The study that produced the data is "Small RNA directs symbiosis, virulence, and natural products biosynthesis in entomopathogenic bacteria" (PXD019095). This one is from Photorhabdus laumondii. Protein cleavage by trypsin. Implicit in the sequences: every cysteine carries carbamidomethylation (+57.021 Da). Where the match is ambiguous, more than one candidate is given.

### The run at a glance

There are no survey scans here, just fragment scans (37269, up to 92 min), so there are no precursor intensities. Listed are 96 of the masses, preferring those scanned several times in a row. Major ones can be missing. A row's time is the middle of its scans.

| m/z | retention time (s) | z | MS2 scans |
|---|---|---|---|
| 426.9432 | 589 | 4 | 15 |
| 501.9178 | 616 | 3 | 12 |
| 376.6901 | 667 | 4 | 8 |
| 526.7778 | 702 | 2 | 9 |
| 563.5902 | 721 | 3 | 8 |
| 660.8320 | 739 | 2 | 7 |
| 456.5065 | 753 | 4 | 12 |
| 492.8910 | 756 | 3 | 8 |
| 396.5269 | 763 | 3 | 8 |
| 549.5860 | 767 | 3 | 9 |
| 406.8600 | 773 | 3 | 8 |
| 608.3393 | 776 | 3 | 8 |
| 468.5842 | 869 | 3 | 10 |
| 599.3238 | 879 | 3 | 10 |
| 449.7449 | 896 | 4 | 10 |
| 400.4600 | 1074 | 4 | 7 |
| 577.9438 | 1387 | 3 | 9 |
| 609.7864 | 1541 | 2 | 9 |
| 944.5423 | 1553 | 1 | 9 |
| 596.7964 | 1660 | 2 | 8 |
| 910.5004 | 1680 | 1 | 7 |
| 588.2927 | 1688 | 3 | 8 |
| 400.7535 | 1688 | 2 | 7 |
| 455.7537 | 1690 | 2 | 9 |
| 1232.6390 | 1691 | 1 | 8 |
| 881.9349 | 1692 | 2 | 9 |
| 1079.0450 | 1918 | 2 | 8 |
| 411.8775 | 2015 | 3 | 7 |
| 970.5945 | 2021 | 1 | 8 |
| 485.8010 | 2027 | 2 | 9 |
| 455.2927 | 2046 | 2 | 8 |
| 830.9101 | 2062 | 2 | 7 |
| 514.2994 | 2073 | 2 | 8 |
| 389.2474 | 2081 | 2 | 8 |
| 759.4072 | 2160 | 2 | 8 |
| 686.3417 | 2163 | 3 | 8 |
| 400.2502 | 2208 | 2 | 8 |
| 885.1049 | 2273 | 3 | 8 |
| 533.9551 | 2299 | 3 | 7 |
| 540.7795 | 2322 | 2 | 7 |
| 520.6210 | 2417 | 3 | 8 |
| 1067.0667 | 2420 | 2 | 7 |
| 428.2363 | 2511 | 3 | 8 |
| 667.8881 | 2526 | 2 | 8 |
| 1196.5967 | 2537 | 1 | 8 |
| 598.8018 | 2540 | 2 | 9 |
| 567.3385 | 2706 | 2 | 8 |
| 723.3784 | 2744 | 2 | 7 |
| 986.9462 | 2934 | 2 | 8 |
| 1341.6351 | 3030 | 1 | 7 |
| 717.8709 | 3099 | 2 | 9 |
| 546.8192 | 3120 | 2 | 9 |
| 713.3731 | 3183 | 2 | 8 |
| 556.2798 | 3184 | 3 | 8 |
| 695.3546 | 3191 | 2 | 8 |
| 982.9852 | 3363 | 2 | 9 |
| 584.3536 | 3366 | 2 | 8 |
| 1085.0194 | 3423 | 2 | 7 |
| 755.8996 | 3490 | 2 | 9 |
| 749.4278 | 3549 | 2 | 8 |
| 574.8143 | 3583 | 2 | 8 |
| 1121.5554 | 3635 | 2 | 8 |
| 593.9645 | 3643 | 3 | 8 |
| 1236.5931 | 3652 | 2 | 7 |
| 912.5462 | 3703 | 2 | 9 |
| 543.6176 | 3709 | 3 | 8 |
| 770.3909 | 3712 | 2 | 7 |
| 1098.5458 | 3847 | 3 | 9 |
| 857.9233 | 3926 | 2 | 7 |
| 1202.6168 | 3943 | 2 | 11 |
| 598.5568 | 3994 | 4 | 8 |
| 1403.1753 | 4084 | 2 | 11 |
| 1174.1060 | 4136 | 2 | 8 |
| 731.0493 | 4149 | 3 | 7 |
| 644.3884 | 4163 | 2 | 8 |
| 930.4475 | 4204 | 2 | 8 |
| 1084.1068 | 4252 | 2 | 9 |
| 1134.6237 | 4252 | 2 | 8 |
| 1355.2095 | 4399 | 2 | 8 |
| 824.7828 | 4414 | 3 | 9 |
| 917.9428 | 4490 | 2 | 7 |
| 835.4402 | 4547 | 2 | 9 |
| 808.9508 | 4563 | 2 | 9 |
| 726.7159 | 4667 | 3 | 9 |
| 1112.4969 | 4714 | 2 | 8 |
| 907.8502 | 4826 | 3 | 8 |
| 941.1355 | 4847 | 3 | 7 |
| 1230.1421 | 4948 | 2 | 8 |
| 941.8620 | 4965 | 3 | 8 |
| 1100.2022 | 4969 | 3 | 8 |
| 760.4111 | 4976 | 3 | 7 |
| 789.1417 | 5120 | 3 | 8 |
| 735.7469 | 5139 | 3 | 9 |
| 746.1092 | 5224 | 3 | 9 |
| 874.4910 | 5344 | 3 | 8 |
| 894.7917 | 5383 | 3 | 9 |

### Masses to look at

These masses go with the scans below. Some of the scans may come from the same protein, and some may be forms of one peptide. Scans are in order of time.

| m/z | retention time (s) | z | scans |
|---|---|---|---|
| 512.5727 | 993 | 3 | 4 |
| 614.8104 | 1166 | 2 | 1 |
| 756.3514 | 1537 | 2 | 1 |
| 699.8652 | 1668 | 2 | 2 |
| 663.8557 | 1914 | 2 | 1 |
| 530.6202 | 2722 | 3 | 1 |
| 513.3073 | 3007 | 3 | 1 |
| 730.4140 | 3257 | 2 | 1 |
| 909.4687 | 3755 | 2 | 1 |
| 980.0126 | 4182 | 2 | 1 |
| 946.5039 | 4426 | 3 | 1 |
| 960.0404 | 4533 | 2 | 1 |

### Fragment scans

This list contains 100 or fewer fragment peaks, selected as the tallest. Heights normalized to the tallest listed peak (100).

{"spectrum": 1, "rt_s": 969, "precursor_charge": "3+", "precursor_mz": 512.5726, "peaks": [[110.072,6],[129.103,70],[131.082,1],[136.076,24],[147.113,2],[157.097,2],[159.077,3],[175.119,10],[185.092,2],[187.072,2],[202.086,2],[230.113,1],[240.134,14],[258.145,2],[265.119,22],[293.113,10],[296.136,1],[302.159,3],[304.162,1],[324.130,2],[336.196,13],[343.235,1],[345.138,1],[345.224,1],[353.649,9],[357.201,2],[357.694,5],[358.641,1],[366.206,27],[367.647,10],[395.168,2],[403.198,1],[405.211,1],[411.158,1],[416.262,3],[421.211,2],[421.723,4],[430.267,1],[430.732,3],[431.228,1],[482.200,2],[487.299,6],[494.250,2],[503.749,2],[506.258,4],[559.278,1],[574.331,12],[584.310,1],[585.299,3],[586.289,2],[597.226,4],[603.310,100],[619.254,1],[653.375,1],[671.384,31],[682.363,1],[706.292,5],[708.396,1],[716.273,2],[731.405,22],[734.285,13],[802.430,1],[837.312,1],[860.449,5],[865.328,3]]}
Peptide: no confident match

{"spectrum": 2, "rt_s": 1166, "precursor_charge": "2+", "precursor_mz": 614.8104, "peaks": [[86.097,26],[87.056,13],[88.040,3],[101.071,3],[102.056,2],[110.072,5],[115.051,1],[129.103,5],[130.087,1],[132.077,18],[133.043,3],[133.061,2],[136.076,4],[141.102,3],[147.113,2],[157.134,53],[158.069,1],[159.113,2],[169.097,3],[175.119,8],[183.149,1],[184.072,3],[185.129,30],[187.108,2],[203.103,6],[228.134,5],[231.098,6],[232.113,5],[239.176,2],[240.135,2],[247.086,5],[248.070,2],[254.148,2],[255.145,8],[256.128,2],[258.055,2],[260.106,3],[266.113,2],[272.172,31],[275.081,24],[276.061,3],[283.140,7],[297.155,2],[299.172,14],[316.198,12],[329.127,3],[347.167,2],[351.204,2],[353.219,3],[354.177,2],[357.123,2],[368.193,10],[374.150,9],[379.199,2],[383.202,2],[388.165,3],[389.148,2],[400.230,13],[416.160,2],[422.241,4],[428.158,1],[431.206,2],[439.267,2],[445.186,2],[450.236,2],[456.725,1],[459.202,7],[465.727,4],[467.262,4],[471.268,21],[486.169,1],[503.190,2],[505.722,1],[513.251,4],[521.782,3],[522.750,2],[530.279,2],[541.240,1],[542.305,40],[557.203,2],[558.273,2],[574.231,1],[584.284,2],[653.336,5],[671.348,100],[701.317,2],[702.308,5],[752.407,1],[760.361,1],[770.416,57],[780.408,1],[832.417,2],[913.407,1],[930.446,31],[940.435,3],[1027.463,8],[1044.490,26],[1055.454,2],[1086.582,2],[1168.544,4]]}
Peptide: ALNCVEAAQPR (99%)
Protein: Protein phosphatase CheZ (cheZ, A0A6L9JX84)
Peak annotations:
y1	175.119
y2	272.172
y3	400.230
y4	471.268
y5	542.305
y6	671.348
y7	770.416
y8	930.446
y8 2+	465.727
y9	1044.490
y9 2+	522.750
b2	185.129
b3	299.172
b4	459.202
b5	558.273
y2-NH3	255.145
y3-NH3	383.202
y6-H2O	653.336
y7-H2O	752.407
y8-H2O 2+	456.725
y9-NH3	1027.463
b5-NH3	541.240
a2	157.134
a4	431.206
a5	530.279
int. LN	228.134
int. CV-CO	232.113
int. NC-CO	247.086
int. CV	260.106
int. NC	275.081
int. AQP	297.155
int. AAQP	368.193
int. NCV	374.150
int. LNC	388.165
int. CVE	389.148
int. NCVE	503.190
L/I immonium	86.097
N immonium	87.056
Q immonium	101.071
E immonium	102.056
C(cam) immonium	133.043

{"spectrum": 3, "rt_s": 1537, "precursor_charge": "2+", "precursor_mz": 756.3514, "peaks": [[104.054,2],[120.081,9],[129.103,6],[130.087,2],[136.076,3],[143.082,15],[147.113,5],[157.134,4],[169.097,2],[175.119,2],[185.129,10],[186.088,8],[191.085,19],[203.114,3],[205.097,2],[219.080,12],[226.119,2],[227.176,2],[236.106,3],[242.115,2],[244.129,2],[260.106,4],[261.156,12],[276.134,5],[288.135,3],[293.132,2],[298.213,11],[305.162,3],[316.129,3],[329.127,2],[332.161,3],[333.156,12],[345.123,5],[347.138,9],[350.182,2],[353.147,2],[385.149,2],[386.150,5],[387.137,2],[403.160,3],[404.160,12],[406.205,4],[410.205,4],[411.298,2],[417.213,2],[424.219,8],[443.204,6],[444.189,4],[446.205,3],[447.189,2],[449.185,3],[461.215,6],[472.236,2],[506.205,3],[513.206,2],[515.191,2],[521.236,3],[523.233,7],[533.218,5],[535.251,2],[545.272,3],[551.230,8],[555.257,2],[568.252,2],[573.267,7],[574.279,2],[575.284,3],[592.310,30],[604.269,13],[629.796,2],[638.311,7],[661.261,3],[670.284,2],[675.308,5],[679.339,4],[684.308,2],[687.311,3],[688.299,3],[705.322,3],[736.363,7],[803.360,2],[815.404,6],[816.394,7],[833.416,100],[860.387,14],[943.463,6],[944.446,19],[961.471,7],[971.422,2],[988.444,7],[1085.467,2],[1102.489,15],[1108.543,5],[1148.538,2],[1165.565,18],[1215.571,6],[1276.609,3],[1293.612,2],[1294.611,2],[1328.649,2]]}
Peptide: SMQGFQPGSPAYNK (99%)
Protein: Intermembrane transport protein PqiB (pqiB, A0A6L9JH98)
Peak annotations:
y1	147.113
y2	261.156
y3	424.219
y5	592.310
y6	679.339
y7	736.363
y8	833.416
y8 2+	417.213
y9	961.471
y10	1108.543
y11	1165.565
b2	219.080
b3	347.138
b4	404.160
b5	551.230
y1-H2O	129.103
y1-NH3	130.087
y2-NH3	244.129
y3-H2O	406.205
y5-NH3	575.284
y8-H2O	815.404
y8-NH3	816.394
y9-H2O	943.463
y9-NH3	944.446
y9-H2O 2+	472.236
y11-NH3	1148.538
y11-H2O 2+	574.279
y12-H2O 2+	638.311
b3-H2O	329.127
b4-H2O	386.150
b4-NH3	387.137
b5-H2O	533.218
a2	191.085
a5	523.233
int. PA	169.097
int. QG	186.088
int. GF	205.097
int. QP	226.119
int. PGS	242.115
int. MQ	260.106
int. FQ	276.134
int. PAY	332.161
int. QGF	333.156
int. PGSPA	410.205
int. PAYN	446.205
int. QGFQ	461.215
int. PGSPAY	573.267
M immonium	104.054
F immonium	120.081
Y immonium	136.076

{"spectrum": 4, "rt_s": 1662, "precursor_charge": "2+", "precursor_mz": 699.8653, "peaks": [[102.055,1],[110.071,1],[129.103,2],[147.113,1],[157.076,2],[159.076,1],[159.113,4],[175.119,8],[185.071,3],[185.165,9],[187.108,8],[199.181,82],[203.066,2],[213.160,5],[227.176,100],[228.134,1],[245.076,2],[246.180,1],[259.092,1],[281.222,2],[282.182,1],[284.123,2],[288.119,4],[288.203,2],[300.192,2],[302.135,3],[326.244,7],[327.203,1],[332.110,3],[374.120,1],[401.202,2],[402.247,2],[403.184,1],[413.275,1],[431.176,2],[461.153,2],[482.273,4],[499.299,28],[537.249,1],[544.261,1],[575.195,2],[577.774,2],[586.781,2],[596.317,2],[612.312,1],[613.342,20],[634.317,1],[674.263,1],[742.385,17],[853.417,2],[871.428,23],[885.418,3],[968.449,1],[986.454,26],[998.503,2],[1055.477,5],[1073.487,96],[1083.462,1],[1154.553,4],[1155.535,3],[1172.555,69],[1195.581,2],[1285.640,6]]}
Peptide: ILVSDEENPNLR (99%)
Protein: Iron-sulfur cluster insertion protein ErpA (erpA, Q7N843)
Peak annotations:
y1	175.119
y2	288.203
y3	402.247
y4	499.299
y5	613.342
y6	742.385
y7	871.428
y8	986.454
y9	1073.487
y9 2+	537.249
y10	1172.555
y10 2+	586.781
y11	1285.640
b2	227.176
b3	326.244
b4	413.275
y4-NH3	482.273
y5-NH3	596.317
y7-H2O	853.417
y8-H2O	968.449
y9-H2O	1055.477
y10-H2O	1154.553
y10-NH3	1155.535
y10-H2O 2+	577.774
y11-H2O 2+	634.317
a2	199.181
int. VS-CO	159.113
int. LV-CO	185.165
int. VS	187.108
int. SD	203.066
int. LV	213.160
int. NL	228.134
int. DE	245.076
int. EE	259.092
int. LVS-H2O	282.182
int. VSD-H2O	284.123
int. LVS	300.192
int. VSD	302.135
int. SDE	332.110
int. DEE	374.120
int. VSDE	431.176
int. SDEE	461.153
E immonium	102.055

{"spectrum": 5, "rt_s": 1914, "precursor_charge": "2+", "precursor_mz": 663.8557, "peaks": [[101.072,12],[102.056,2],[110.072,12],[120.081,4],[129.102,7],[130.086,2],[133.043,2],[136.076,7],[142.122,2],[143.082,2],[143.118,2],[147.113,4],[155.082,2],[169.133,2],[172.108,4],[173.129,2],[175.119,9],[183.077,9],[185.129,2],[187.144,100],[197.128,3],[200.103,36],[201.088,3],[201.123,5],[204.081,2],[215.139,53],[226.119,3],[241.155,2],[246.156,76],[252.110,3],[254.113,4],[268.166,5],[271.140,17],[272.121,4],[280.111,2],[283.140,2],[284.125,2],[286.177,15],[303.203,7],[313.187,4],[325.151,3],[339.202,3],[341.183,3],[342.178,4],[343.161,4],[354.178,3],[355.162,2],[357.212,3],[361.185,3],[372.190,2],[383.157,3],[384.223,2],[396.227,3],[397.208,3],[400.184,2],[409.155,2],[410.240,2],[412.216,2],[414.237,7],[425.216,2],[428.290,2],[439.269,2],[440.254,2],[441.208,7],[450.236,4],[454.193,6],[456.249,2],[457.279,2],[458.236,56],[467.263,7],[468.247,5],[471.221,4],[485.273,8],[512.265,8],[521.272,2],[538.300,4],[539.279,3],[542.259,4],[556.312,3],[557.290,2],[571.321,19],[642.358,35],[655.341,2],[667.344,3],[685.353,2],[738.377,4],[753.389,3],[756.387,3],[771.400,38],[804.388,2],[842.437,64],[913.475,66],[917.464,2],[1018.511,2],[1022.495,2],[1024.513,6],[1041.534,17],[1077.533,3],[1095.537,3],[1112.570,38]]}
Peptide: TIAQAAEAIPDAR (99%)
Protein: Protein phosphatase CheZ (cheZ, A0A6L9JX84)
Peak annotations:
y1	175.119
y2	246.156
y3	361.185
y4	458.236
y5	571.321
y6	642.358
y7	771.400
y8	842.437
y9	913.475
y10	1041.534
y10 2+	521.272
y11	1112.570
b2	215.139
b3	286.177
b4	414.237
b5	485.273
b6	556.312
b7	685.353
b8	756.387
y4-NH3	441.208
y7-H2O	753.389
y10-NH3	1024.513
y10-H2O 2+	512.265
y11-NH3	1095.537
b2-H2O	197.128
b3-H2O	268.166
b4-H2O	396.227
b4-NH3	397.208
b5-H2O	467.263
b5-NH3	468.247
b6-H2O	538.300
b6-NH3	539.279
b7-H2O	667.344
b8-H2O	738.377
a2	187.144
a5	457.279
prec-NH3 2+	655.341
int. AA	143.082
int. AQ-CO	172.108
int. AE-H2O	183.077
int. IA	185.129
int. AQ	200.103
int. AE	201.088
int. AAE-H2O	254.113
int. AQA	271.140
int. AAE	272.121
int. PDA	284.125
int. IAQ	313.187
int. AQAA	342.178
int. AAEA	343.161
int. IAQA	384.223
int. QAAE	400.184
Q immonium	101.072
E immonium	102.056

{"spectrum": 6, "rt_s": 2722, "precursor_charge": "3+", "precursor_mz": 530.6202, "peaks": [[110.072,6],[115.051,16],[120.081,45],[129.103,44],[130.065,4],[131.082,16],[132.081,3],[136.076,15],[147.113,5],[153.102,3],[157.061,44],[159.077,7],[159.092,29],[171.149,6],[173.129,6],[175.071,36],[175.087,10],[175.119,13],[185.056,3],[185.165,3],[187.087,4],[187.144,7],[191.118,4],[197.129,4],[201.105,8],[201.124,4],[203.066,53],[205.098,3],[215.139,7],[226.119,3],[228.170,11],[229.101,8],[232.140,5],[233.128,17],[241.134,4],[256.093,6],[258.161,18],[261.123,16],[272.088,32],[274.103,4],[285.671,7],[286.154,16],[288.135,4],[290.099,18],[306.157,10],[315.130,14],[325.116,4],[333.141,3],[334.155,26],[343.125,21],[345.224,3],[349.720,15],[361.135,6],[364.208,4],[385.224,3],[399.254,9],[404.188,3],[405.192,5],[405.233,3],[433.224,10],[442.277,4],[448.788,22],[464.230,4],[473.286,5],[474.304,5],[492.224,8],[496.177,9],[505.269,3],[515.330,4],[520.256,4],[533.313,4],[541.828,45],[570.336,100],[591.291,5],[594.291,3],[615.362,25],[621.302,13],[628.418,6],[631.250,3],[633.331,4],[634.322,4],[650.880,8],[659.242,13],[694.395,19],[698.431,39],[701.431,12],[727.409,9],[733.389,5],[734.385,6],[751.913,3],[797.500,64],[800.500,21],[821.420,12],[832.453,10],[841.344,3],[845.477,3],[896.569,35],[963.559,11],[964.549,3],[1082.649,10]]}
Peptide: SDSAFWVVKPQIGR (99%)
Protein: Intermembrane transport protein PqiB (pqiB, A0A6L9JH98)
Peak annotations:
y1	175.119
y2	232.140
y3	345.224
y4	473.286
y5	570.336
y5 2+	285.671
y6	698.431
y6 2+	349.720
y7	797.500
y7 2+	399.254
y8	896.569
y8 2+	448.788
y9	1082.649
y9 2+	541.828
y10 2+	615.362
y11 2+	650.880
y12 2+	694.395
y13 2+	751.913
b2	203.066
b3	290.099
b4	361.135
y9-NH3 2+	533.313
b2-H2O	185.056
b3-H2O	272.088
b4-H2O	343.125
a2	175.071
a4	333.141
int. SA-CO	131.082
int. SA	159.077
int. PQ	226.119
int. VK	228.170
int. DSA-H2O	256.093
int. WV-CO	258.161
int. DSA	274.103
int. WV	286.154
int. FW-CO	306.157
int. FW	334.155
int. WVV	385.224
int. AFW	405.192
int. FWV	433.224
int. SAFW	492.224
F immonium	120.081
W immonium	159.092

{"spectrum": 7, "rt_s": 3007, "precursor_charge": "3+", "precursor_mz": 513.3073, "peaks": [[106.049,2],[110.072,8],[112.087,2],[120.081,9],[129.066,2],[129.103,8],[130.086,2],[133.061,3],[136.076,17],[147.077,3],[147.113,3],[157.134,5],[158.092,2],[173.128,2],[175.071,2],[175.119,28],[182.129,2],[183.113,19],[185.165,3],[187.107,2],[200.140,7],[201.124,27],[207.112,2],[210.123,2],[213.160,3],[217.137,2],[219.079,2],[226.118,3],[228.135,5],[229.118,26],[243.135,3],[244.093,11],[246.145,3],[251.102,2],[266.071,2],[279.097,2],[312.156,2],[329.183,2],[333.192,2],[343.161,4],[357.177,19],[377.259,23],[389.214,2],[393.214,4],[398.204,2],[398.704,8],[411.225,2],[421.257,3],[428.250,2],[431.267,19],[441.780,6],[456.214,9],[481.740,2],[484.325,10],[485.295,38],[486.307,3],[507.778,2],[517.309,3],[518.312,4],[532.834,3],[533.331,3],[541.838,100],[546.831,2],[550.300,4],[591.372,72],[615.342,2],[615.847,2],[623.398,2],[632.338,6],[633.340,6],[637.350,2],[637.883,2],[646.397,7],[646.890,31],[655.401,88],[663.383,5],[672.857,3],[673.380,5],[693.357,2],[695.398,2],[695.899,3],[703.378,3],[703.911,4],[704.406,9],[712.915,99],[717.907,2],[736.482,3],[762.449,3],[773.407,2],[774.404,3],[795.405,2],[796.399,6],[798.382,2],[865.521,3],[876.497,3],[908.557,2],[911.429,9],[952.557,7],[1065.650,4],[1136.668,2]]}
Peptide: LDQVLSELRPVLR (99%)
Protein: Intermembrane transport protein PqiB (pqiB, A0A6L9JH98)
Peak annotations:
y1	175.119
y4	484.325
y6 2+	377.259
y7 2+	441.780
y8 2+	485.295
y9 2+	541.838
y10 2+	591.372
y11 2+	655.401
y12 2+	712.915
b2	229.118
b3	357.177
y1-NH3	158.092
y5-NH3	623.398
y6-NH3	736.482
y7-NH3	865.521
y8-NH3	952.557
y9-NH3	1065.650
y9-H2O 2+	532.834
y11-H2O 2+	646.397
y11-NH3 2+	646.890
y12-H2O 2+	703.911
y12-NH3 2+	704.406
a2	201.124
a3	329.183
int. VL-CO	185.165
int. QV-CO	200.140
int. VL	213.160
int. QV	228.135
int. EL	243.135
int. DQ	244.093
int. DQV	343.161
int. QVLS	428.250
R-NH3 immonium	112.087
y9-H2O 2+ iso1	533.331

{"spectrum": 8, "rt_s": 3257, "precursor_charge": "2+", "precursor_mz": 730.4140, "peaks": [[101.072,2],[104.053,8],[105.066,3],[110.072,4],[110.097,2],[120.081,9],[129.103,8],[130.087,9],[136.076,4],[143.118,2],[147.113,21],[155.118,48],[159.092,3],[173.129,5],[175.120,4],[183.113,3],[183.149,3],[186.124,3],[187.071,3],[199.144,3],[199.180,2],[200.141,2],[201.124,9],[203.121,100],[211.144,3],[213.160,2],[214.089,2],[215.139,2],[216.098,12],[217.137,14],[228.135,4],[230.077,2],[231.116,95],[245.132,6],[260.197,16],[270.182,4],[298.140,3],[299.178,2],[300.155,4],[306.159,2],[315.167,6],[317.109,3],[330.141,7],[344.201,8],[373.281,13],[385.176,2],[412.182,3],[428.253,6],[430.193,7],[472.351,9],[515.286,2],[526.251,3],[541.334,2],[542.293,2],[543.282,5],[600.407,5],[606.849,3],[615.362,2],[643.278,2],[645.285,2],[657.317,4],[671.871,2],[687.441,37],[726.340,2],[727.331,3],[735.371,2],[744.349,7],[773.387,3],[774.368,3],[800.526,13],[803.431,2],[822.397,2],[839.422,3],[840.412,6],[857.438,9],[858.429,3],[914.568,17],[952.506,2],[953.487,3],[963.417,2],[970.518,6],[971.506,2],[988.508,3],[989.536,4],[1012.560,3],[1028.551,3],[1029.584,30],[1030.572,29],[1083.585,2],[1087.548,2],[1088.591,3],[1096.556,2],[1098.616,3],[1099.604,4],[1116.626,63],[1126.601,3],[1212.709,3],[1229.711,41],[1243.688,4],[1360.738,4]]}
Peptide: VMLSDNLSQVIIK (99%)
Protein: Intermembrane transport protein PqiB (pqiB, A0A6L9JH98)
Peak annotations:
y1	147.113
y2	260.197
y3	373.281
y4	472.351
y5	600.407
y6	687.441
y7	800.526
y8	914.568
y10	1116.626
y11	1229.711
y11 2+	615.362
b2	231.116
b3	344.201
b7	773.387
b10	1087.548
y1-H2O	129.103
y1-NH3	130.087
y9-NH3	1012.560
y10-H2O	1098.616
y10-NH3	1099.604
y11-NH3 2+	606.849
y12-H2O 2+	671.871
b6-NH3	643.278
a2	203.121
int. LS-CO	173.129
int. LS-H2O	183.113
int. NL-CO	200.141
int. LS	201.124
int. VI	213.160
int. SQ	216.098
int. ML-CO	217.137
int. NL	228.135
int. DN	230.077
int. ML	245.132
int. NLS	315.167
int. SDN	317.109
int. LSQV	428.253
int. LSDN	430.193
Q immonium	101.072
M immonium	104.053

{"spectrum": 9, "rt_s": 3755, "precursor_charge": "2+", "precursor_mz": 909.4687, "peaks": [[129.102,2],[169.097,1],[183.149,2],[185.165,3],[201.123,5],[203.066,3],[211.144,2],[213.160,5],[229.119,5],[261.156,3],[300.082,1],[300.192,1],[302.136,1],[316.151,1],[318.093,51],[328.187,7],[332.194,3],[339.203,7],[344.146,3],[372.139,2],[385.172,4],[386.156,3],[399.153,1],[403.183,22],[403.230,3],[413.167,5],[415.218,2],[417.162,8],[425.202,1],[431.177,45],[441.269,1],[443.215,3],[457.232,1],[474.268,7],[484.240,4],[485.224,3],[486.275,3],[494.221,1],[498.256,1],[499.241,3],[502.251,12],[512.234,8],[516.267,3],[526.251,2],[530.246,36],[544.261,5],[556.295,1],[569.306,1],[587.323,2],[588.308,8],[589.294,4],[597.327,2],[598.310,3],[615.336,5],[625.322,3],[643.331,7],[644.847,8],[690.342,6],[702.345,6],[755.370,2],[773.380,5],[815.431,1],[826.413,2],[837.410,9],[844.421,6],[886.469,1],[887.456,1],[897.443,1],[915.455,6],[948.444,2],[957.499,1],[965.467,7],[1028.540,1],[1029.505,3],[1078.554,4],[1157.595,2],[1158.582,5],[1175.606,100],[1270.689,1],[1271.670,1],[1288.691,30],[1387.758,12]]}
Peptide: SDDIVLPLQFTDAAANK (99%)
Protein: Iron-sulfur cluster insertion protein ErpA (erpA, Q7N843)
Peak annotations:
y2	261.156
y3	332.194
y4	403.230
y5	474.268
y6	589.294
y7	690.342
y8	837.410
y9	965.467
y10	1078.554
y11	1175.606
y11 2+	588.308
y12	1288.691
y12 2+	644.847
y13	1387.758
b2	203.066
b3	318.093
b4	431.177
b5	530.246
b6	643.331
y1-H2O	129.102
y9-NH3	948.444
y11-H2O	1157.595
y11-NH3	1158.582
y12-H2O	1270.689
y12-NH3	1271.670
b3-H2O	300.082
b4-H2O	413.167
b5-H2O	512.234
b6-H2O	625.322
a4	403.183
a5	502.251
a6	615.336
int. LP-CO	183.149
int. IV-CO	185.165
int. DI-CO	201.123
int. LP	211.144
int. IV	213.160
int. DI	229.119
int. DIV	328.187
int. PLQ	339.203
int. DDI	344.146
int. DIVL	441.269
int. DDIV	443.215
int. PLQF	486.275
int. PLQFT	587.323
int. PLQFTD	702.345

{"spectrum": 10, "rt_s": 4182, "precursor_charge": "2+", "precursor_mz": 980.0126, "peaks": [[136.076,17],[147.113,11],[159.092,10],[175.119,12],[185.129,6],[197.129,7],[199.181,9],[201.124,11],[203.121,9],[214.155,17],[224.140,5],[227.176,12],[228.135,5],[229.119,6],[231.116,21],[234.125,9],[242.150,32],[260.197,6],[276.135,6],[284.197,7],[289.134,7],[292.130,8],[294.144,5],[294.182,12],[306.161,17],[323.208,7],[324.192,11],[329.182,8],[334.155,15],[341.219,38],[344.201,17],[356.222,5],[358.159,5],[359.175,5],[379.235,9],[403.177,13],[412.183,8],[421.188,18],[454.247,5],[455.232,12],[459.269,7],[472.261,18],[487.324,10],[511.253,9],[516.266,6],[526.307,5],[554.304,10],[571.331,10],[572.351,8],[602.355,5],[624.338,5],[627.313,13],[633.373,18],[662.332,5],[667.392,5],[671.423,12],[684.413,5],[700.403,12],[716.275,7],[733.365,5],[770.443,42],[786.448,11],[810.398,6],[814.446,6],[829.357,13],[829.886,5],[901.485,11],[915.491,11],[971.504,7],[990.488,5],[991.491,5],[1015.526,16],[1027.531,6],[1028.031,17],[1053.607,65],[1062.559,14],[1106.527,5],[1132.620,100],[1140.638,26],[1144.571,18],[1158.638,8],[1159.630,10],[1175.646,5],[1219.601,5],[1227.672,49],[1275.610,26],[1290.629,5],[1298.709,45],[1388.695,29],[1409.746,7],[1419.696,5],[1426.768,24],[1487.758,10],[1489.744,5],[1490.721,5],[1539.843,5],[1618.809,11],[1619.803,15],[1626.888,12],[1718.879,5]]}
Peptide: QLVMVLMENMPADQVIK (99%)
Protein: Protein phosphatase CheZ (cheZ, A0A6L9JX84)
Peak annotations:
y1	147.113
y2	260.197
y4	487.324
y5	602.355
y7	770.443
y8	901.485
y9	1015.526
y10	1144.571
y11	1275.610
y12	1388.695
y13	1487.758
y14	1618.809
b2	242.150
b3	341.219
b4	472.261
b5	571.331
b6	684.413
b2-H2O	224.140
b3-H2O	323.208
b3-NH3	324.192
b4-H2O	454.247
b4-NH3	455.232
b5-NH3	554.304
b6-NH3	667.392
a2	214.155
prec-NH3 2+	971.504
int. LVM	344.201
int. PADQ	412.183
int. PADQV	511.253
int. PADQVI	624.338
y14 iso1	1619.803
Probably co-isolated: WFSLQASSPAVDVLANVR [z=2] - y1 175.119, b2 334.155, b3 421.188, y4 459.269, y5 572.351, b5 662.332, y6 671.423, b6 733.365, y7 786.448, y10 1053.607, y11 1140.638, y12 1227.672, y13 1298.709, y14 1426.768, y15 1539.843, y16 1626.888

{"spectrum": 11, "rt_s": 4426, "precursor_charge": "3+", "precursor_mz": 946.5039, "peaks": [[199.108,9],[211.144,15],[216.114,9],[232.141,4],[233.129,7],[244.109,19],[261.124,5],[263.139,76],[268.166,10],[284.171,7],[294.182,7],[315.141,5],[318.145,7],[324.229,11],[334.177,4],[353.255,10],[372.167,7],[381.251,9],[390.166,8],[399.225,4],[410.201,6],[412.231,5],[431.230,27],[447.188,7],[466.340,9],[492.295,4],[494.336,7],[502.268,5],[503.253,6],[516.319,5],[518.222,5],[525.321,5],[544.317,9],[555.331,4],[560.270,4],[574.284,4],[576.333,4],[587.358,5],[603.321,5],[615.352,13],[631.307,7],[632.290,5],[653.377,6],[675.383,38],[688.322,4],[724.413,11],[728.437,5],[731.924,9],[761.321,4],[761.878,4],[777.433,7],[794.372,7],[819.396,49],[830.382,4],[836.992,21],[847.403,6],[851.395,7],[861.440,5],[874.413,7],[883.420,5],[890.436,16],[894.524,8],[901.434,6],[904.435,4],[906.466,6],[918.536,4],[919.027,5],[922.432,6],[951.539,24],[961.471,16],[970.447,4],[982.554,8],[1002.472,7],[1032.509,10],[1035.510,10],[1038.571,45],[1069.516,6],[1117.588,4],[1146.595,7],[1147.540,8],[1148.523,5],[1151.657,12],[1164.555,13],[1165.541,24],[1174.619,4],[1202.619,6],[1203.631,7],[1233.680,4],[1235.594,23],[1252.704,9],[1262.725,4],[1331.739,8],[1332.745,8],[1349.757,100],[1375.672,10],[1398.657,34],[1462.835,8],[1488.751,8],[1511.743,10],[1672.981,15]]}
Peptide: GWAGPYEIAGYPLLPTISGGLAQIQHK (99%)
Protein: Intermembrane transport protein PqiB (pqiB, A0A6L9JH98)
Peak annotations:
y2	284.171
y3	412.231
y4	525.321
y5	653.377
y6	724.413
y8	894.524
y9	951.539
y10	1038.571
y11	1151.657
y11 2+	576.333
y12	1252.704
y13	1349.757
y13 2+	675.383
y14	1462.835
y14 2+	731.924
y16	1672.981
y16 2+	836.992
y19 2+	982.554
y23 2+	1233.680
b2	244.109
b4	372.167
b6	632.290
b7	761.321
b8	874.413
b10	1002.472
b11	1165.541
b13	1375.672
b14	1488.751
y13-H2O	1331.739
a2	216.114
int. PT	199.108
int. PL	211.144
int. PY-CO	233.129
int. PY	261.124
int. WAG	315.141
int. GPY	318.145
int. PLL	324.229
int. PYE	390.166
int. PTIS	399.225
int. GYPL	431.230
int. GPYE	447.188
int. PYEI	503.253
int. PYEIA	574.284
int. PYEIAG	631.307
y13-H2O iso1	1332.745

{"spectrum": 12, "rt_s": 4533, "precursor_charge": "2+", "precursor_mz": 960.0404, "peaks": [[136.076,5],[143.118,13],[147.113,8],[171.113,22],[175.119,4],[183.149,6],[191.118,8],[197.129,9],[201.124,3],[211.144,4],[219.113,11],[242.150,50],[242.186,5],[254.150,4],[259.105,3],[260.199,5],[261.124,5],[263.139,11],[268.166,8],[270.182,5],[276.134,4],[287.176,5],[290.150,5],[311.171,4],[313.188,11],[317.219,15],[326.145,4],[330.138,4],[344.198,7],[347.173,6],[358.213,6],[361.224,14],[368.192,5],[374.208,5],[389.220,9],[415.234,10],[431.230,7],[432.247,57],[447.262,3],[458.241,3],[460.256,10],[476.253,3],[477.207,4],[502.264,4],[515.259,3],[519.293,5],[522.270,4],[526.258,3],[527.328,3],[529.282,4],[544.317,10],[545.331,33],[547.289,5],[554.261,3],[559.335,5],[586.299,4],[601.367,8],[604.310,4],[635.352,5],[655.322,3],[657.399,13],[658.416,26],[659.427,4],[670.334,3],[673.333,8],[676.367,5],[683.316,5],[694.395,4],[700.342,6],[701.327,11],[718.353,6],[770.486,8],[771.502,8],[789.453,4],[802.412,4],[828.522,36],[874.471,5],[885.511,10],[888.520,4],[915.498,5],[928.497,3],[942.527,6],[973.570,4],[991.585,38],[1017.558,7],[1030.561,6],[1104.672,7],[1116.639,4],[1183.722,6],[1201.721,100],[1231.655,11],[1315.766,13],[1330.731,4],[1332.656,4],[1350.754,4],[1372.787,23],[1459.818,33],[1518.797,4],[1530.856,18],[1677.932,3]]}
Peptide: unassigned

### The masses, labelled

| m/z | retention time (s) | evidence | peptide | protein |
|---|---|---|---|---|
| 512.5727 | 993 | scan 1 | unassigned | - |
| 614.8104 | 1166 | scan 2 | ALNCVEAAQPR | cheZ |
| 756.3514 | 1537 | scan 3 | SMQGFQPGSPAYNK | pqiB |
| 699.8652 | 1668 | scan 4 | ILVSDEENPNLR | erpA |
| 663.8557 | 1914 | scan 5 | TIAQAAEAIPDAR | cheZ |
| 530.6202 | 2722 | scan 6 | SDSAFWVVKPQIGR | pqiB |
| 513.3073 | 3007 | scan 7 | LDQVLSELRPVLR | pqiB |
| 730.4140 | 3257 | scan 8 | VMLSDNLSQVIIK | pqiB |
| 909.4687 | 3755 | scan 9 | SDDIVLPLQFTDAAANK | erpA |
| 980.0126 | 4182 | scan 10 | QLVMVLMENMPADQVIK | cheZ |
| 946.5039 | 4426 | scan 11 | GWAGPYEIAGYPLLPTISGGLAQIQHK | pqiB |
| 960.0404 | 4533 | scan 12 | unassigned | - |

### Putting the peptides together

- Scans 2, 5 and 10: 3 peptides of Protein phosphatase CheZ (cheZ, A0A6L9JX84). These scans cover residues 41-53, 70-80 and 163-179 of its 216 residues.
- Scans 3, 6, 7, 8 and 11: 5 peptides of Intermembrane transport protein PqiB (pqiB, A0A6L9JH98). These scans cover residues 78-90, 103-116, 397-423, 490-503 and 511-523 of its 549 residues.
- Scans 4 and 9: 2 peptides of Iron-sulfur cluster insertion protein ErpA (erpA, Q7N843). These scans cover residues 3-19 and 22-33 of its 115 residues.